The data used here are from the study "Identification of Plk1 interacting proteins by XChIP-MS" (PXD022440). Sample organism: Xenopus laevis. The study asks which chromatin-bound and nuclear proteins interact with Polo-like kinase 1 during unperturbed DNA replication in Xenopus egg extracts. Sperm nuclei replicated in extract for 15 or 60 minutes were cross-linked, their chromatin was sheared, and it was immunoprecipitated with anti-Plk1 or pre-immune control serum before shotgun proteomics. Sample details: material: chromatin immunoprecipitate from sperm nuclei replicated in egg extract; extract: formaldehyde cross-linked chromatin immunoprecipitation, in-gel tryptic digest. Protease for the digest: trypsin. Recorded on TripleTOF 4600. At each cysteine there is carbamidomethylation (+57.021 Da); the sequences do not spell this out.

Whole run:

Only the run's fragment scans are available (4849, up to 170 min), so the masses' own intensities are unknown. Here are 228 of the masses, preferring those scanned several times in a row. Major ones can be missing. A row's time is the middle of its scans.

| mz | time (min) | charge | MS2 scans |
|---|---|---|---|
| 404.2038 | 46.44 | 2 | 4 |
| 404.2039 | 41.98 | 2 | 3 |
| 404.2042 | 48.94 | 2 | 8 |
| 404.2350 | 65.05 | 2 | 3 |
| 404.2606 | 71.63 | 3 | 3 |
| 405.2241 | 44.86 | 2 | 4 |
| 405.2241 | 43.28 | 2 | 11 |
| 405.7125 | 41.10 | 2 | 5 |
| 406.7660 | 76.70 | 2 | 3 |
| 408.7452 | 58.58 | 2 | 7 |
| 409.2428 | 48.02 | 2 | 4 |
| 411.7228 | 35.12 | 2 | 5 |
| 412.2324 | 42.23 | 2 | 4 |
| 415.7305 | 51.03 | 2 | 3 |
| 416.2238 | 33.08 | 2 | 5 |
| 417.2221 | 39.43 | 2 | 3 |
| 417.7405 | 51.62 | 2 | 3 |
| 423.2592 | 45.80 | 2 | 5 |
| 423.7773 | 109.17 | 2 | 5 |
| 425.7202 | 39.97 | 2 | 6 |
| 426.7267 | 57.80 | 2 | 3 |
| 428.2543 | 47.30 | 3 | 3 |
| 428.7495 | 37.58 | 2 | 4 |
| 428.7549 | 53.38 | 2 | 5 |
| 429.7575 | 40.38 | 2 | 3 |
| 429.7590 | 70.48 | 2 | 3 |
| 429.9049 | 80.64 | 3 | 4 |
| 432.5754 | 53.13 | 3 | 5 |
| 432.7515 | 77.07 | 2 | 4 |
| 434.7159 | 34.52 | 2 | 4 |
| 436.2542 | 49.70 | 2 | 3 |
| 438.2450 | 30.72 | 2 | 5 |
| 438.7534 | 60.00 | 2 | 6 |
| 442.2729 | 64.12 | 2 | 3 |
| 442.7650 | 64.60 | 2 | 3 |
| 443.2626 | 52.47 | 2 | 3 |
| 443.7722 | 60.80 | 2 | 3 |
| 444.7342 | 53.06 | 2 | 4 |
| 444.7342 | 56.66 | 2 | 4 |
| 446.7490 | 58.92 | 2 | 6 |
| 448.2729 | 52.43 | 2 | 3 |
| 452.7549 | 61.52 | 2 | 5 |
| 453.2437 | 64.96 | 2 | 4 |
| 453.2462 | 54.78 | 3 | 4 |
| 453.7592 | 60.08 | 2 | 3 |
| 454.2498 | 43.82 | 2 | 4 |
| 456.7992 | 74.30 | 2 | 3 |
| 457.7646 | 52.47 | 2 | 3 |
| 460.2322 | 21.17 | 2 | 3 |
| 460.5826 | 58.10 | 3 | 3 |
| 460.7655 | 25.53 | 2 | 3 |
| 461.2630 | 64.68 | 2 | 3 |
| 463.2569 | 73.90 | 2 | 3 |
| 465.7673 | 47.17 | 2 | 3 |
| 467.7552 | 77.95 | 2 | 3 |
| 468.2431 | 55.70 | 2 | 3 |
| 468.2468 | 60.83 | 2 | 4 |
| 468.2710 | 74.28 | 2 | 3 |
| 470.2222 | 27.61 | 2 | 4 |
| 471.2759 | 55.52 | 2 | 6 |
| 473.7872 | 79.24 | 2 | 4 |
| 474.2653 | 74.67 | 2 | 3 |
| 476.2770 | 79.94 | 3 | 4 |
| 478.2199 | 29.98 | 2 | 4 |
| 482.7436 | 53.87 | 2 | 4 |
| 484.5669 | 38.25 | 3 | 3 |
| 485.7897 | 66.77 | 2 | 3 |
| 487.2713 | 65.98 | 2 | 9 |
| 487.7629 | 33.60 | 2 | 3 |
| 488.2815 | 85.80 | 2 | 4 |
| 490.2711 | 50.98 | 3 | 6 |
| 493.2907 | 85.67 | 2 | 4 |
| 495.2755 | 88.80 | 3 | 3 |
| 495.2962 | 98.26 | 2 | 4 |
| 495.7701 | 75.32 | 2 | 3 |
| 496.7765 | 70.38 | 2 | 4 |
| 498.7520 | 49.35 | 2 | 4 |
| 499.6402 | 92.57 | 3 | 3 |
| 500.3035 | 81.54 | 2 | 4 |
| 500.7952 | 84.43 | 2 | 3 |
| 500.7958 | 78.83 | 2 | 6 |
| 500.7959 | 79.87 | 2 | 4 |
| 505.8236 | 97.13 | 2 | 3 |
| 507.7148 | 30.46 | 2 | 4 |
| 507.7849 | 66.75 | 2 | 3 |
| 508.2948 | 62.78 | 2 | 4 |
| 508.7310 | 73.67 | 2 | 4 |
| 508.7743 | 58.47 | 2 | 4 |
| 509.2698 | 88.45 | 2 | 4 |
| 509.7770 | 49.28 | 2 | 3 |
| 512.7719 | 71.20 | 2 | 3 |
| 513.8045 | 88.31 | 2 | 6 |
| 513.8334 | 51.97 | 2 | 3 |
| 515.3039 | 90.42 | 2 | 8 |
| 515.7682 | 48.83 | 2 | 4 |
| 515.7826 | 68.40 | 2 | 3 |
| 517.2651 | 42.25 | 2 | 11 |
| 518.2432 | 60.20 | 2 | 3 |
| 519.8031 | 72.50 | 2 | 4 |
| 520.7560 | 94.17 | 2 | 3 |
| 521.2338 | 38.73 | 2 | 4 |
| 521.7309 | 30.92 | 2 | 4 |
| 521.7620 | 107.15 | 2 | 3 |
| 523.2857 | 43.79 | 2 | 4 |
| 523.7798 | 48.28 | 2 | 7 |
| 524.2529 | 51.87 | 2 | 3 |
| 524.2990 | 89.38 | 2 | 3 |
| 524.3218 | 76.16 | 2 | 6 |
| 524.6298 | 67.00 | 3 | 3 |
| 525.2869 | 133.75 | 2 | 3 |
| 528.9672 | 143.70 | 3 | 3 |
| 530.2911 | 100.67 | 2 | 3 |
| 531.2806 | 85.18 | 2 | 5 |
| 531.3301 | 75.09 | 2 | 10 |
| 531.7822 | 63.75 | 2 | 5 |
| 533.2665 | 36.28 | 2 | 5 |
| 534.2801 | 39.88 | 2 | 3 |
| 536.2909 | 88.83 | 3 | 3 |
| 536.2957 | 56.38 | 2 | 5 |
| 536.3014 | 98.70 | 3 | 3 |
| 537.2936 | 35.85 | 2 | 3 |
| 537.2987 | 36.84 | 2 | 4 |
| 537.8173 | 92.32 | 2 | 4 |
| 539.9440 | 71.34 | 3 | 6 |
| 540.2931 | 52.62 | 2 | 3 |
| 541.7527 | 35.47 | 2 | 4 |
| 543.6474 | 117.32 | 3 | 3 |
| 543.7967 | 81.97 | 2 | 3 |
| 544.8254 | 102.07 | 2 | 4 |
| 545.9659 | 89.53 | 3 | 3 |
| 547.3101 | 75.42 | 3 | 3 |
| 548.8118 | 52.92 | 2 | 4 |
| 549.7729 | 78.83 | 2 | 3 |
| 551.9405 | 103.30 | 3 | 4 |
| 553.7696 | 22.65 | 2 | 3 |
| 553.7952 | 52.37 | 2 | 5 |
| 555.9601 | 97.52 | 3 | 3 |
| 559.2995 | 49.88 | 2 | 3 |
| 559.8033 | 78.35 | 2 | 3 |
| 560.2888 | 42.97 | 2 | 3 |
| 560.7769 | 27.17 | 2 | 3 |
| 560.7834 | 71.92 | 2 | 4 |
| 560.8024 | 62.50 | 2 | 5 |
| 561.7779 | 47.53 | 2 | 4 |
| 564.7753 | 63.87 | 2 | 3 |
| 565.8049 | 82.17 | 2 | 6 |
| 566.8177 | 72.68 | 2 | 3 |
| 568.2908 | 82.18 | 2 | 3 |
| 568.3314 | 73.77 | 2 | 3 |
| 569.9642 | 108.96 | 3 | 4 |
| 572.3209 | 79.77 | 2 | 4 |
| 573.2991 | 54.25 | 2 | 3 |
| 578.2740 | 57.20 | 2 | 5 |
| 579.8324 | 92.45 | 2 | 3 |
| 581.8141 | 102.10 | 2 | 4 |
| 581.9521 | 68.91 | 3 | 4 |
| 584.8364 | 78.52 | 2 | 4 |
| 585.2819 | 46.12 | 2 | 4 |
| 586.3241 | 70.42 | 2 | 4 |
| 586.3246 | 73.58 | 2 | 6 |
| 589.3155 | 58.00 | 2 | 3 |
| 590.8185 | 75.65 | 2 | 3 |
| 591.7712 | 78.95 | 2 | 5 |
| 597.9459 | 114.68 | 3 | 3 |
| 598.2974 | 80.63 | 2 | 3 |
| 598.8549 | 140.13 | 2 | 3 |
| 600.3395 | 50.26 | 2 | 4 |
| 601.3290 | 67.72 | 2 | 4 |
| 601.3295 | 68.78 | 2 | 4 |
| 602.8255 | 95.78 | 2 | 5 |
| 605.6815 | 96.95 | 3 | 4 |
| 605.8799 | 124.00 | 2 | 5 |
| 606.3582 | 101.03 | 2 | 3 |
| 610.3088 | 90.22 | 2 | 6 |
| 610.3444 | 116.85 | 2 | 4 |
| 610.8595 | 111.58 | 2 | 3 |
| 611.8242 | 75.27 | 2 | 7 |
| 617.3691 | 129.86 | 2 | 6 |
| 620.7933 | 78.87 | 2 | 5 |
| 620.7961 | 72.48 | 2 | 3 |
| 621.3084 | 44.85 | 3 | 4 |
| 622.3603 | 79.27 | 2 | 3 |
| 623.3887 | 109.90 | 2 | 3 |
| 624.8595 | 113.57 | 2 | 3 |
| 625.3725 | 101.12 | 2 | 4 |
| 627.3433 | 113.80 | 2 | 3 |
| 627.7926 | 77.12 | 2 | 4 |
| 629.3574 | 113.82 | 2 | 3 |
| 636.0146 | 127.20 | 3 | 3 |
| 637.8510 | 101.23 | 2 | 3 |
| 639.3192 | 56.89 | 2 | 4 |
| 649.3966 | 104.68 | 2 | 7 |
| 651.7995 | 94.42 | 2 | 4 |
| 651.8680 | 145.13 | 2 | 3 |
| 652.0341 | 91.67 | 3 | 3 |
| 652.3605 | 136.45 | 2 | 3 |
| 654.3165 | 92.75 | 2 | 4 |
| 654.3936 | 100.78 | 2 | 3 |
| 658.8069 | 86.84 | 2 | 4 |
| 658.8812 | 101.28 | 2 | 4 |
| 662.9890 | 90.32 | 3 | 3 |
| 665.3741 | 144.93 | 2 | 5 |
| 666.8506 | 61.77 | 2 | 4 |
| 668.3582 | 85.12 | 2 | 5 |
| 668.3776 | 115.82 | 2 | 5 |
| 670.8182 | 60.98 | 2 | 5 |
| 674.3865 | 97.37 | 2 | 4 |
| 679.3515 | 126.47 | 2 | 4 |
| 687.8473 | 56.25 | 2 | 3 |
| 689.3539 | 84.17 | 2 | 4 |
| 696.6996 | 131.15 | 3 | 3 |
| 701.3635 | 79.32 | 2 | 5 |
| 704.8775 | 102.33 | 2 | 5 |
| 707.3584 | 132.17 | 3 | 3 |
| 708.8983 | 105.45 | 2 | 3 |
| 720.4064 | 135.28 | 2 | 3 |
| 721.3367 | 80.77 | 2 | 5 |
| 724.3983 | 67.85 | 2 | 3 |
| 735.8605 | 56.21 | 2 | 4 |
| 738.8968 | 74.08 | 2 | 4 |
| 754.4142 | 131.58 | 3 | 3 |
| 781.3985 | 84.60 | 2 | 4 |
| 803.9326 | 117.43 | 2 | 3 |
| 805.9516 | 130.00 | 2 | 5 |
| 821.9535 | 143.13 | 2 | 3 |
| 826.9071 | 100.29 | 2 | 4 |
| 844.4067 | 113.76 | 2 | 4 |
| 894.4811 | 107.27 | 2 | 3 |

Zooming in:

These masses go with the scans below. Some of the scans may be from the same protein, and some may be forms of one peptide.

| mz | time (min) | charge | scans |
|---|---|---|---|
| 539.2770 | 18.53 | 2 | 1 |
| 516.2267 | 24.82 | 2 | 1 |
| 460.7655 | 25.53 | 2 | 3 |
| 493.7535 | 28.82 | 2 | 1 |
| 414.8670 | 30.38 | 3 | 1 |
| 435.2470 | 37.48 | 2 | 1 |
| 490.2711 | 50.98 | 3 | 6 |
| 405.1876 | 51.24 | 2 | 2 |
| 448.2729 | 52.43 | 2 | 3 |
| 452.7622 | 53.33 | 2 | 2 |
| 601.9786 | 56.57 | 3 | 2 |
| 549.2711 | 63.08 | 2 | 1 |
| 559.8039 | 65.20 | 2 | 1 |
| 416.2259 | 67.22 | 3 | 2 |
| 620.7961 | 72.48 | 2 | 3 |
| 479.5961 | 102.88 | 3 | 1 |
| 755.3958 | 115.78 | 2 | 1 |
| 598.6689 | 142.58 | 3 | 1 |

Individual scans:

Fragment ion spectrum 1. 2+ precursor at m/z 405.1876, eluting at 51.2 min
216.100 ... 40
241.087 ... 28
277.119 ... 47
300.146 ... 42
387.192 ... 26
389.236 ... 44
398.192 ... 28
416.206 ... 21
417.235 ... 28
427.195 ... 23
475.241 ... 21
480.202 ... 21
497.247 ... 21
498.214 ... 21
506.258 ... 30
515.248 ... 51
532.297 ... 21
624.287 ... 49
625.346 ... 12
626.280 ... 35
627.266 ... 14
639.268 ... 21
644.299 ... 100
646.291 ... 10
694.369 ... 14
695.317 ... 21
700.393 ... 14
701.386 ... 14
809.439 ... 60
Fragment ions: y5 (639.268) | b4 (387.192) | b5 +Q (515.248) | b6 +E (644.299) | y2-H2O (277.119) | b5-NH3 (498.214) | b6-H2O (626.280) | b6-NH3 (627.266)
Match: VAESQEF
How sure: high
Source protein: Histone H2A (h2ac17.L, Q6PH89)

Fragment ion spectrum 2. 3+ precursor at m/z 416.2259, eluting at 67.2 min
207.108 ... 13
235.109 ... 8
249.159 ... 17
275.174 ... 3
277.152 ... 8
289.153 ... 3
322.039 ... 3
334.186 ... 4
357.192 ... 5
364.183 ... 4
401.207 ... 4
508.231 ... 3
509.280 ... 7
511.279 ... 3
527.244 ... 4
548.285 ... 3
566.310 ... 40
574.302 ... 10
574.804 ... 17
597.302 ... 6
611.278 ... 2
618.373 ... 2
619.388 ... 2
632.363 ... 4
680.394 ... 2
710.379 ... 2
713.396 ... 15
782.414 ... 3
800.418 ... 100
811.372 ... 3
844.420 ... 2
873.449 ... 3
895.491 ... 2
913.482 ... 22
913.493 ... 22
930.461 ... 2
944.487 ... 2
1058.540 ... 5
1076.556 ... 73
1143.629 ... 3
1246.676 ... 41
Fragment ions: y3 +AGK (275.174) | y5 +PH (509.280) | y6 +G (566.310) | y7^2+ +F (357.192) | y8 +S (800.418) | y9 +L (913.493) | y10 +Y (1076.556) | y11^2+ +A (574.302) | y9-H2O (895.491) | y10-H2O (1058.540) | AY internal (235.109)
Match: VAYLSFGPHAGK
How sure: very high
Source protein: Large ribosomal subunit protein eL14 (LOC121394610, A0A1L8FWH1)

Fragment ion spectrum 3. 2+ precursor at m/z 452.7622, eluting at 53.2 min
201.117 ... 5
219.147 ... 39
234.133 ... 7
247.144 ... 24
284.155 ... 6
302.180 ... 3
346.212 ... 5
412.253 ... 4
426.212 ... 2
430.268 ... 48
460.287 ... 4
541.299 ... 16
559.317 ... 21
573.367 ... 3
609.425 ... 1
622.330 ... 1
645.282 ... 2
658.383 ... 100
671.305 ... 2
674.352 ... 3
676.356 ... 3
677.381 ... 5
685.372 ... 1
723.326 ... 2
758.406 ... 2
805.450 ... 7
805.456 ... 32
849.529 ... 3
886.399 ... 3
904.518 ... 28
Fragment ions: y4 (430.268) | y5 +E (559.317) | y6 +V (658.383) | y7 +F (805.450) | b2 +VF (247.144) | b3 +V (346.212) | b7 (758.406) | y4-H2O (412.253) | y5-H2O (541.299) | a2 (219.147) | parent (904.518)
Match: VFVEPVSK
How sure: very high
Source protein: Large ribosomal subunit protein uL24m (mrpl24, Q6GPM4)

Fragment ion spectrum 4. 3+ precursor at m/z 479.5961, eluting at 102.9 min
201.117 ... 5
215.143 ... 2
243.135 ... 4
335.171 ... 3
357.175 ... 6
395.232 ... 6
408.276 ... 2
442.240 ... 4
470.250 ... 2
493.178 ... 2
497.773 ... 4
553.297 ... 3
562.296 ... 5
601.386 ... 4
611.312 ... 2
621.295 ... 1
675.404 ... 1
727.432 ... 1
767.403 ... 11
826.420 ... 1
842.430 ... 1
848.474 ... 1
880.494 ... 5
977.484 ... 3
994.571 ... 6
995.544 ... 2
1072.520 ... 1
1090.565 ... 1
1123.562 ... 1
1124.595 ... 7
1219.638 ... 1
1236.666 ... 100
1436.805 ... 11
Fragment ions: y3 +FTK (395.232) | y6 +KED (767.403) | y7 +L (880.494) | y8^2+ +N (497.773) | y9 +E (1123.562) | y9^2+ (562.296) | y10 +L (1236.666) | y5-H2O (621.295) | y8-NH3 (977.484) | y9-H2O^2+ (553.297) | y10-NH3 (1219.638)
Match: SILENLKEDFTK
How sure: very high
Source protein: Ribosome-recycling factor, mitochondrial (mrrf.L, A0A1L8F6I6)

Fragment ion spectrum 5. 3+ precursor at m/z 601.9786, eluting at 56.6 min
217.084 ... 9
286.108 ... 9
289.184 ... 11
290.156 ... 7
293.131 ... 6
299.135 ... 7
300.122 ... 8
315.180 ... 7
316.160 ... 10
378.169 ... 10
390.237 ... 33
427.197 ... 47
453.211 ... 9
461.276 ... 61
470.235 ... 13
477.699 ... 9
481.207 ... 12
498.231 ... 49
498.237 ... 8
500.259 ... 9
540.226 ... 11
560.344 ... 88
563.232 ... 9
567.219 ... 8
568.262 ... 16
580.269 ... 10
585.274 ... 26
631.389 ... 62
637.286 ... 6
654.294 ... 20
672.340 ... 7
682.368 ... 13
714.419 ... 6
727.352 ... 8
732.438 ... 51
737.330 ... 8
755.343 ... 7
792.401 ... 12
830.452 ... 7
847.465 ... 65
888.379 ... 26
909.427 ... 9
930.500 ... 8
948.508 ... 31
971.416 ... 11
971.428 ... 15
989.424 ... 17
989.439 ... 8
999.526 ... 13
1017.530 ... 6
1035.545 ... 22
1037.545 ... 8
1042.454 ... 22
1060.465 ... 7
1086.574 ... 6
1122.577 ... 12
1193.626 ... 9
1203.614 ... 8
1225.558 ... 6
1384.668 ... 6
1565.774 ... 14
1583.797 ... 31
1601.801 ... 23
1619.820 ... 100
Fragment ions: y3 +AAK (289.184) | y4 +T (390.237) | y5 +A (461.276) | y6 +V (560.344) | y7 +A (631.389) | y8 +T (732.438) | y9 +D (847.465) | y10 +T (948.508) | y11 +S (1035.545) | y12 +S (1122.577) | y13 +A (1193.626) | y18 (1619.820) | b8 (682.368) | y8-H2O (714.419) | y10-H2O (930.500) | y11-H2O (1017.530) | y18-H2O (1601.801) | TD internal (217.084) | PSGGQ internal (427.197) | PSGGQA internal (498.237)
Match: ALPSGGQASSTDTAVATAAK
How sure: very high
Source protein: a variant or close relative of NADH dehydrogenase [ubiquinone] 1 alpha subcomplex subunit 7 (ndufa7.L, A0A974DYD5)

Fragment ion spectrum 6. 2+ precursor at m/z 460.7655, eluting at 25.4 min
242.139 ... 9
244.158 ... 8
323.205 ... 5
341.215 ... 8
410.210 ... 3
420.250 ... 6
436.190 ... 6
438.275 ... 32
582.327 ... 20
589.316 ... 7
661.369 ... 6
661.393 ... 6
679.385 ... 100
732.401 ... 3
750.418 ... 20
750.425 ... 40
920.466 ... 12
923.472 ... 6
Fragment ions: y3 +PPK (341.215) | y4 +P (438.275) | y6 +GS (582.327) | y7 +P (679.385) | y8 +A (750.418) | y7-H2O (661.369) | y8-H2O (732.401)
Match: AVAPGSPPPK
How sure: very high
Source protein: NADH dehydrogenase [ubiquinone] 1 alpha subcomplex subunit 7 (ndufa7.L, A0A974DYD5)

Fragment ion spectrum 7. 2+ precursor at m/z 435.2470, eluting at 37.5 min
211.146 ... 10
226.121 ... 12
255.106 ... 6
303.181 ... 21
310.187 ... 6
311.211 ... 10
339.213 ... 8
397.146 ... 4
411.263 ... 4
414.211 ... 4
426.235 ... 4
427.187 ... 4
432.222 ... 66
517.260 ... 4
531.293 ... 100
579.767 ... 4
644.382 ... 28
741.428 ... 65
Fragment ions: y3 +AGR (303.181) | y4 +E (432.222) | y5 +V (531.293) | y6 +L (644.382) | y7 +P (741.428) | b3 +AGP (226.121) | y4-H2O (414.211) | parent-H2O^2+ (426.235) | PL internal (211.146)
Match: AGPLVEAGR
How sure: very high
Source protein: IKBKB interacting protein S homeolog isoform X1 (ikbip.S, A0A1L8GQW0)

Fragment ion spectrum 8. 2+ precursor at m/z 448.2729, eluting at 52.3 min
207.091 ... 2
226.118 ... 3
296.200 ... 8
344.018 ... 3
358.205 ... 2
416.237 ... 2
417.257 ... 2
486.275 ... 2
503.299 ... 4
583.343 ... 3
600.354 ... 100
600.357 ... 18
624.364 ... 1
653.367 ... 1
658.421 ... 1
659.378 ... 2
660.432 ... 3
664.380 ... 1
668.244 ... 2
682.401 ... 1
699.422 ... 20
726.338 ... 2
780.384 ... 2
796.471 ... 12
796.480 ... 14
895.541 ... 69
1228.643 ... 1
Fragment ions: y4 (503.299) | y5 +P (600.354) | y6 +V (699.422) | y7 +P (796.471) | b3 +VPV (296.200) | y4-NH3 (486.275) | y6-NH3 (682.401) | parent (895.541)
Match: VPVPQVTR
How sure: very high
Source protein: Ribosome-recycling factor, mitochondrial (mrrf.L, A0A1L8F6I6)

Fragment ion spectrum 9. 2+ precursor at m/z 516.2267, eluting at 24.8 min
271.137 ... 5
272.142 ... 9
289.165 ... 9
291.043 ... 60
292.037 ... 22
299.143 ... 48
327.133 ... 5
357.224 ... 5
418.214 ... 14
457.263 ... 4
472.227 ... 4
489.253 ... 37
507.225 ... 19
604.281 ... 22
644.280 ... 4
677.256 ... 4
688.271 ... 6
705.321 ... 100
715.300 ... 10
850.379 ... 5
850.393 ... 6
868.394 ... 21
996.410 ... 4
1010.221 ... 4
Fragment ions: y2 +NR (289.165) | y3 +E (418.214) | y4 +A (489.253) | y5 +D (604.281) | y6 +T (705.321) | y7 +Y (868.394) | b2 +YY (327.133) | y2-NH3 (272.142) | y4-NH3 (472.227) | y7-H2O (850.379) | a2 (299.143) | parent-H2O^2+ (507.225)
Match: YYTDAENR
How sure: very high
Source protein: Large ribosomal subunit protein uL15m (mrpl15, Q6AZN4)

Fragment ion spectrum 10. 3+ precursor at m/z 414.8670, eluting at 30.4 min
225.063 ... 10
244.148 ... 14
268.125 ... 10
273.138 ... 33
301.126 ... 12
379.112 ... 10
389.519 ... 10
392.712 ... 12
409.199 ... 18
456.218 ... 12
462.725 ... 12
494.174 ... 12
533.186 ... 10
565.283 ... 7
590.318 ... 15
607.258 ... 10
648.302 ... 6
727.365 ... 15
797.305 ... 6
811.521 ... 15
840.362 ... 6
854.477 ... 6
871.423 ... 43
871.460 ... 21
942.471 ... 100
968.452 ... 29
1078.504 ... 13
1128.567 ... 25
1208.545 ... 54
Fragment ions: y5 (590.318) | y6 +H (727.365) | y8 +SG (871.423) | y9 +A (942.471) | b2 +NW (301.126) | y9-H2O^2+ (462.725) | a2 (273.138) | parent-NH3^3+ (409.199)
Match: NWASGHDLQSK
How sure: high
Source protein: NADH dehydrogenase [ubiquinone] 1 alpha subcomplex subunit 7 (ndufa7.L, A0A974DYD5)

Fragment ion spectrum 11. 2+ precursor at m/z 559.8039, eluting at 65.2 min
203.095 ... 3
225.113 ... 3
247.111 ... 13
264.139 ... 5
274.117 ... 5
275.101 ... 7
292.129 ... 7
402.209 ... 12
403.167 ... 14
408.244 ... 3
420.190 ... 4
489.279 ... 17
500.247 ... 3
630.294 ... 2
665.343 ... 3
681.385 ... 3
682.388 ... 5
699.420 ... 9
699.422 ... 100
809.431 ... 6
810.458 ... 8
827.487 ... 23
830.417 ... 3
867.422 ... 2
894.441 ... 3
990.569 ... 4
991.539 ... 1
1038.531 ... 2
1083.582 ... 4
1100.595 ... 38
Fragment ions: y4 (489.279) | y6 +PL (699.420) | y7 +Q (827.487) | b2 +QY (292.129) | b3 +Q (420.190) | y6-NH3 (682.388) | y7-NH3 (810.458) | b2-H2O (274.117) | b2-NH3 (275.101) | b3-NH3 (403.167) | a2 (264.139)
Match: QYQPLSLNR
How sure: high
Source protein: Large ribosomal subunit protein uL15m (mrpl15, Q6AZN4)

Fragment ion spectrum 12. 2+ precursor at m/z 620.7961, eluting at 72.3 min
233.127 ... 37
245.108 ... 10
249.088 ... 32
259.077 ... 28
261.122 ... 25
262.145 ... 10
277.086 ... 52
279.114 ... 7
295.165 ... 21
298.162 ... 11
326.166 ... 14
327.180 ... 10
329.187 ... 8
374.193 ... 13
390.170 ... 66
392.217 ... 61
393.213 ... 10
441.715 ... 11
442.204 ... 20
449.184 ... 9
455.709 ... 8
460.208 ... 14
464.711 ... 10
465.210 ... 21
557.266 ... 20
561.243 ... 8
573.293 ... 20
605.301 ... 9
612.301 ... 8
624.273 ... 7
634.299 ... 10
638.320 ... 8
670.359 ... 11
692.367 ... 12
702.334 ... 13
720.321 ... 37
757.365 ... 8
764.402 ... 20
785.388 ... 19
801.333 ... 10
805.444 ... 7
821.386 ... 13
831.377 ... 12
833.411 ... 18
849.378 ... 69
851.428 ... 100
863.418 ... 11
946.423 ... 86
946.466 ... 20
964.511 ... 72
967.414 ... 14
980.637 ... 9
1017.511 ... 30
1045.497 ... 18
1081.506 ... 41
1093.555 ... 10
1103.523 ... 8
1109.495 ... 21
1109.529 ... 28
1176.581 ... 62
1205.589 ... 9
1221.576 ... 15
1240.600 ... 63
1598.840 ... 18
Fragment ions: y2 +YL (295.165) | y3 +P (392.217) | y6 +KDE (764.402) | y7 +S (851.428) | y8 +L (964.511) | y9 +E (1093.555) | b2 +M[Oxidation]E (277.086) | b3 +L (390.170) | b5 +SK (605.301) | b6 +D (720.321) | b7 +E (849.378) | b8 +P (946.423) | b9 +Y (1109.495) | y7-H2O (833.411) | b2-H2O (259.077) | b7-H2O (831.377) | b8-H2O^2+ (464.711) | b8-NH3^2+ (465.210) | b9-CH4SO (1045.497) | a2 (249.088) | SKDE internal (460.208)
Match: M[Oxidation]ELSKDEPYL
How sure: very high
Source protein: NADH dehydrogenase [ubiquinone] 1 alpha subcomplex subunit 7 (ndufa7.L, A0A974DYD5)

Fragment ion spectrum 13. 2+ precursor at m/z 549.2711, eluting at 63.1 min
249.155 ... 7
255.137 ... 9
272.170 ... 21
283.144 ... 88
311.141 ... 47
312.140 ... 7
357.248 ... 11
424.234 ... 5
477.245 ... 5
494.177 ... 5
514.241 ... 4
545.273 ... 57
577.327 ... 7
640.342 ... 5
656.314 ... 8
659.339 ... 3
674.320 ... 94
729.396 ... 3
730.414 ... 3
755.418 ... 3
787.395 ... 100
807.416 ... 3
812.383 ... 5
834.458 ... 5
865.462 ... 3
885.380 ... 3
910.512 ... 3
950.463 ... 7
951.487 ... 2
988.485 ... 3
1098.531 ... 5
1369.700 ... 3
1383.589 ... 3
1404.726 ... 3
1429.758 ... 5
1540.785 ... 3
Fragment ions: y2 +PR (272.170) | y5 +GSE (545.273) | y6 +E (674.320) | y7 +I (787.395) | y8 +Y (950.463) | b2 +FY (311.141) | y6-H2O (656.314) | a2 (283.144)
Match: FYIEGSEPR
How sure: very high
Source protein: Mitochondrial import inner membrane translocase subunit Tim21 (timm21, Q5XKA2)

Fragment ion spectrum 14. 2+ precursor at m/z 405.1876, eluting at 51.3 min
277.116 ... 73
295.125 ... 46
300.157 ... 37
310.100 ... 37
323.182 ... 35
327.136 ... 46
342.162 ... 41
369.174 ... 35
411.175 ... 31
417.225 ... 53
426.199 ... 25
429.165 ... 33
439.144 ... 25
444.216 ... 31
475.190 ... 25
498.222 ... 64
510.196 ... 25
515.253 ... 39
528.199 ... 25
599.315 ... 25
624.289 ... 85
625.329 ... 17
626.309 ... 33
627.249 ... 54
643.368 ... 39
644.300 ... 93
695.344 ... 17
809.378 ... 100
Fragment ions: y2 +EF (295.125) | b3 +VAE (300.157) | b5 +SQ (515.253) | b6 +E (644.300) | y2-H2O (277.116) | b4-H2O (369.174) | b5-NH3 (498.222)
Match: VAESQEF
How sure: high
Source protein: Histone H2A (h2ac17.L, Q6PH89)

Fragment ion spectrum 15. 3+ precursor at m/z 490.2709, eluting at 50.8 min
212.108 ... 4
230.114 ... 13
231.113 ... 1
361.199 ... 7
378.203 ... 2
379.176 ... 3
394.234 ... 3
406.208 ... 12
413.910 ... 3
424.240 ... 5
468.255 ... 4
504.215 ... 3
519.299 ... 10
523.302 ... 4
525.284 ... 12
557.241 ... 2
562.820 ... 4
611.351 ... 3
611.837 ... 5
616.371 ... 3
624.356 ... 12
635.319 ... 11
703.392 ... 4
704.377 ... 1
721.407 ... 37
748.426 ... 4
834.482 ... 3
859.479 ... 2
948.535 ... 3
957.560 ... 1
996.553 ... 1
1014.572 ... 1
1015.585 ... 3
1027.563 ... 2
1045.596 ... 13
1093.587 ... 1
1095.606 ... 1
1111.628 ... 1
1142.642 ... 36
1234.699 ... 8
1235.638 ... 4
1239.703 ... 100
Fragment ions: y4 (468.255) | y5 +G (525.284) | y6 +V (624.356) | y7 +P (721.407) | y7^2+ (361.199) | y8 +L (834.482) | y9 +N (948.535) | y10 +P (1045.596) | y10^2+ (523.302) | y11 +P (1142.642) | y12 +P (1239.703) | b2 +TQ (230.114) | b6 (635.319) | y7-H2O (703.392) | y7-NH3 (704.377) | y10-H2O (1027.563) | y11-H2O^2+ (562.820) | y12-H2O^2+ (611.351) | y12-NH3^2+ (611.837) | b2-H2O (212.108) | b4-H2O (406.208) | GPSH internal (379.176) | PPPNL internal (519.299)
Match: TQPPPNLPVGPSHK
How sure: very high
Source protein: NADH dehydrogenase [ubiquinone] 1 alpha subcomplex subunit 7 (ndufa7.L, A0A974DYD5)

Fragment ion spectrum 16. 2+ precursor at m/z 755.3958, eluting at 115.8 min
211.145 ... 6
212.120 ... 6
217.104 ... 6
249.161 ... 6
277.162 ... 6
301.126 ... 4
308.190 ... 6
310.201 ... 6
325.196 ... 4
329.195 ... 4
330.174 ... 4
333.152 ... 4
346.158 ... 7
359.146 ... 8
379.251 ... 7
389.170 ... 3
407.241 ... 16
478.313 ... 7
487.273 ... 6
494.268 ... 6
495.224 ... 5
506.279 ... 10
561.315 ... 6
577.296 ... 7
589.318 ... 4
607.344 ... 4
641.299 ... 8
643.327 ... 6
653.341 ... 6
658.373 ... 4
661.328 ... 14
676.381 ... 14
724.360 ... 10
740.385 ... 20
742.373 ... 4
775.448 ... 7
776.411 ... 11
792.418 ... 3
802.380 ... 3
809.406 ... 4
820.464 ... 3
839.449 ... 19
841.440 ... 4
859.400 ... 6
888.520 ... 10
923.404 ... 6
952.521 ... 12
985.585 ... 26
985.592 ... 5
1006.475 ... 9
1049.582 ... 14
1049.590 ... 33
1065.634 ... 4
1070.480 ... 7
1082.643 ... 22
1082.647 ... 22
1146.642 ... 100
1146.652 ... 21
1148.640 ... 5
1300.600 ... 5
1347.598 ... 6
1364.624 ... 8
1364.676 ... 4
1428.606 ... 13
Fragment ions: y3 +PYK (407.241) | y4 +S (494.268) | y5 +M[Oxidation] (641.299) | y6 +V (740.385) | y7 +V (839.449) | y8 +L (952.521) | y9 +P (1049.582) | y10 +P (1146.642) | y7-CH4SO (775.448) | y9-CH4SO (985.585) | y10-CH4SO (1082.643) | b6-H2O (653.341)
Match: ESFPPLVVM[Oxidation]SPYK
How sure: very high
Source protein: NADH dehydrogenase [ubiquinone] 1 alpha subcomplex subunit 7 (ndufa7.L, A0A974DYD5)

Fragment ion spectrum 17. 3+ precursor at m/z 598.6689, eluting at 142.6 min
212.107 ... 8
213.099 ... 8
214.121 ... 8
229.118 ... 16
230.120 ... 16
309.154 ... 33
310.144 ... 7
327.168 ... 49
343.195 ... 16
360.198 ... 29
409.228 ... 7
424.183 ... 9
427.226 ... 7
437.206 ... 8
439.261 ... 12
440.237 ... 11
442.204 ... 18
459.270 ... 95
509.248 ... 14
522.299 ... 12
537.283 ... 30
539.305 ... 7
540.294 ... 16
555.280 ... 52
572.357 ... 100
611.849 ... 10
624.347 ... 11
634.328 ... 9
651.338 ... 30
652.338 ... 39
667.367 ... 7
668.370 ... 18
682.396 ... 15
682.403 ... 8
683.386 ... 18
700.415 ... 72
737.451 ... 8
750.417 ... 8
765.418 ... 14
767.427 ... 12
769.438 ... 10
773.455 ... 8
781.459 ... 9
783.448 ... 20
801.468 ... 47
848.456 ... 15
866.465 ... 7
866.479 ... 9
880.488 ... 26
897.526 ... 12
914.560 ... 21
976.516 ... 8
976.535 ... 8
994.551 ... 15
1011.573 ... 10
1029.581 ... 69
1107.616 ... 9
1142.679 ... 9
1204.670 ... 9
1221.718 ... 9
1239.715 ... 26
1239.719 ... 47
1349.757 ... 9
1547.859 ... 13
Fragment ions: y3 +NAR (360.198) | y4 +V (459.270) | y5 +L (572.357) | y6 +Q (700.415) | y7 +T (801.468) | y8 +L (914.560) | y9 +D (1029.581) | y10 +I (1142.679) | y11 +P (1239.715) | y14^2+ +PTQ (783.448) | b2 +ID (229.118) | b4 +PT (427.226) | b5 +Q (555.280) | b6 +P (652.338) | b7 +I (765.418) | y6-NH3 (683.386) | y8-NH3 (897.526) | y9-H2O (1011.573) | y11-H2O (1221.718) | y11-NH3^2+ (611.849) | y12-H2O (1349.757) | y14-H2O (1547.859) | b6-H2O (634.328) | b9-NH3 (976.516) | VN internal (214.121) | PTQ internal (327.168) | PIDL internal (439.261) | PIDLTQ internal (668.370)
Match: IDPTQPIDLTQLVNAR
How sure: very high
Source protein: Large ribosomal subunit protein uL15m (mrpl15, Q6AZN4)

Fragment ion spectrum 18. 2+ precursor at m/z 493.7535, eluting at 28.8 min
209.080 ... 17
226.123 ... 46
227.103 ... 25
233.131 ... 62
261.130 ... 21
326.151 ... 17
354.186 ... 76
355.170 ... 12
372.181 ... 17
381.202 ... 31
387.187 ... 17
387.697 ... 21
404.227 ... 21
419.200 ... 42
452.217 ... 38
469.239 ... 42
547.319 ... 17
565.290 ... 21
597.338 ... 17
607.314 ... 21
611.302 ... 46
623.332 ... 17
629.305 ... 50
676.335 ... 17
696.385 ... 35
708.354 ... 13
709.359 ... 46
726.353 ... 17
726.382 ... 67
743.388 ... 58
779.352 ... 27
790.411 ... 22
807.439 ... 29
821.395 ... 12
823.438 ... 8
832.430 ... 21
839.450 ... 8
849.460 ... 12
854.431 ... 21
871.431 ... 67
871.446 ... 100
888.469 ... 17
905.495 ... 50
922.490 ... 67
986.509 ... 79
Fragment ions: y3 +QQP (372.181) | y4 +P (469.239) | y5 +K (597.338) | y6 +E (726.382) | y7 +L (839.450) | b2 +M[Oxidation]L (261.130) | b6 (743.388) | b7 +Q (871.431) | y2-NH3 (227.103) | y4-NH3 (452.217) | y6-H2O (708.354) | y6-NH3 (709.359) | b6-NH3 (726.353) | b7-CH4SO (807.439) | a2 (233.131)
Match: M[Oxidation]LEKPQQP
How sure: very high
Source protein: Transmembrane protein 14C (tmem14c.L, Q66L20)

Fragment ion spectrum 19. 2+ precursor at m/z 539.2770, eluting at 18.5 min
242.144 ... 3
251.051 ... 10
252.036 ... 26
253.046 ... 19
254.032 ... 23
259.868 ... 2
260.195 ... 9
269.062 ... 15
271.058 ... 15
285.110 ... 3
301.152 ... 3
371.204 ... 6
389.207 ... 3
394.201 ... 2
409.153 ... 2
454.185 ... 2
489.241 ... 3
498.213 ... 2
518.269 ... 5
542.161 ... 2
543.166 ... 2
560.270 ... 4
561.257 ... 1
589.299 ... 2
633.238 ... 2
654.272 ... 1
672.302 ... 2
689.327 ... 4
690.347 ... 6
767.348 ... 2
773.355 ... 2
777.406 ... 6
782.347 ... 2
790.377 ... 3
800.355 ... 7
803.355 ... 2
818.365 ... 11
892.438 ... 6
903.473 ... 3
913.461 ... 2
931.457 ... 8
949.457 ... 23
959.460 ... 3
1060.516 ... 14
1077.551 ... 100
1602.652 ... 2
Fragment ions: y2 +LK (260.195) | y7 (777.406) | y7^2+ (389.207) | y8 +D (892.438) | y9 +G (949.457) | b3 +KGD (301.152) | b5 +ST (489.241) | b6 +A (560.270) | b7 +E (689.327) | b8 +E (818.365) | b9 +L (931.457) | b7-NH3 (672.302) | b8-H2O (800.355) | parent (1077.551)
Match: KGDSTAEELK
How sure: very high
Source protein: 60S ribosomal protein L13 (rpl13.S, Q6DJN5)

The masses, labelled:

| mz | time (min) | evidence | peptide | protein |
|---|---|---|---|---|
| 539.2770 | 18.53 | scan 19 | KGDSTAEELK | rpl13.S |
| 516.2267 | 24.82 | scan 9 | YYTDAENR | mrpl15 |
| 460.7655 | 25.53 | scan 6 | AVAPGSPPPK | ndufa7.L |
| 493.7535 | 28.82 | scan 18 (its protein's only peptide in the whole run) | M[Oxidation]LEKPQQP | tmem14c.L (rests on one peptide) |
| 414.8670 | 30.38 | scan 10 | NWASGHDLQSK | ndufa7.L |
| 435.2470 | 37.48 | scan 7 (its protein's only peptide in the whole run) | AGPLVEAGR | ikbip.S (rests on one peptide) |
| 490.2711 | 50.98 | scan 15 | TQPPPNLPVGPSHK | ndufa7.L |
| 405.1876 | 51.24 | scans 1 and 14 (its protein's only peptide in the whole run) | VAESQEF | h2ac17.L (rests on one peptide) |
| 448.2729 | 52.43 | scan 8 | VPVPQVTR | mrrf.L |
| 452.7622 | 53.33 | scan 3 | VFVEPVSK | mrpl24 |
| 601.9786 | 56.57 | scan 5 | ALPSGGQASSTDTAVATAAK | a variant or close relative of ndufa7.L |
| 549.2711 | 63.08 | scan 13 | FYIEGSEPR | timm21 |
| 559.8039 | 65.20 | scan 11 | QYQPLSLNR | mrpl15 |
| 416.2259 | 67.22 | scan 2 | VAYLSFGPHAGK | Large ribosomal subunit protein eL14 (A0A1L8FWH1) |
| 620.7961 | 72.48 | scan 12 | M[Oxidation]ELSKDEPYL | ndufa7.L |
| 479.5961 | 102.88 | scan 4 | SILENLKEDFTK | mrrf.L |
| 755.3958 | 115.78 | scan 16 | ESFPPLVVM[Oxidation]SPYK | ndufa7.L |
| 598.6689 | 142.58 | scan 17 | IDPTQPIDLTQLVNAR | mrpl15 |

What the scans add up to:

- Scans 4 and 8: 2 peptides of Ribosome-recycling factor, mitochondrial (mrrf.L, A0A1L8F6I6). These scans cover residues 84-95 and 170-177 of its 252 residues.
- Scans 5, 6, 10, 12, 15 and 16: 6 peptides of NADH dehydrogenase [ubiquinone] 1 alpha subcomplex subunit 7 (ndufa7.L, A0A974DYD5) or of its close relatives.
- Scans 9, 11 and 17: 3 peptides of Large ribosomal subunit protein uL15m (mrpl15, Q6AZN4). These scans cover residues 92-100, 110-125 and 213-220 of its 296 residues.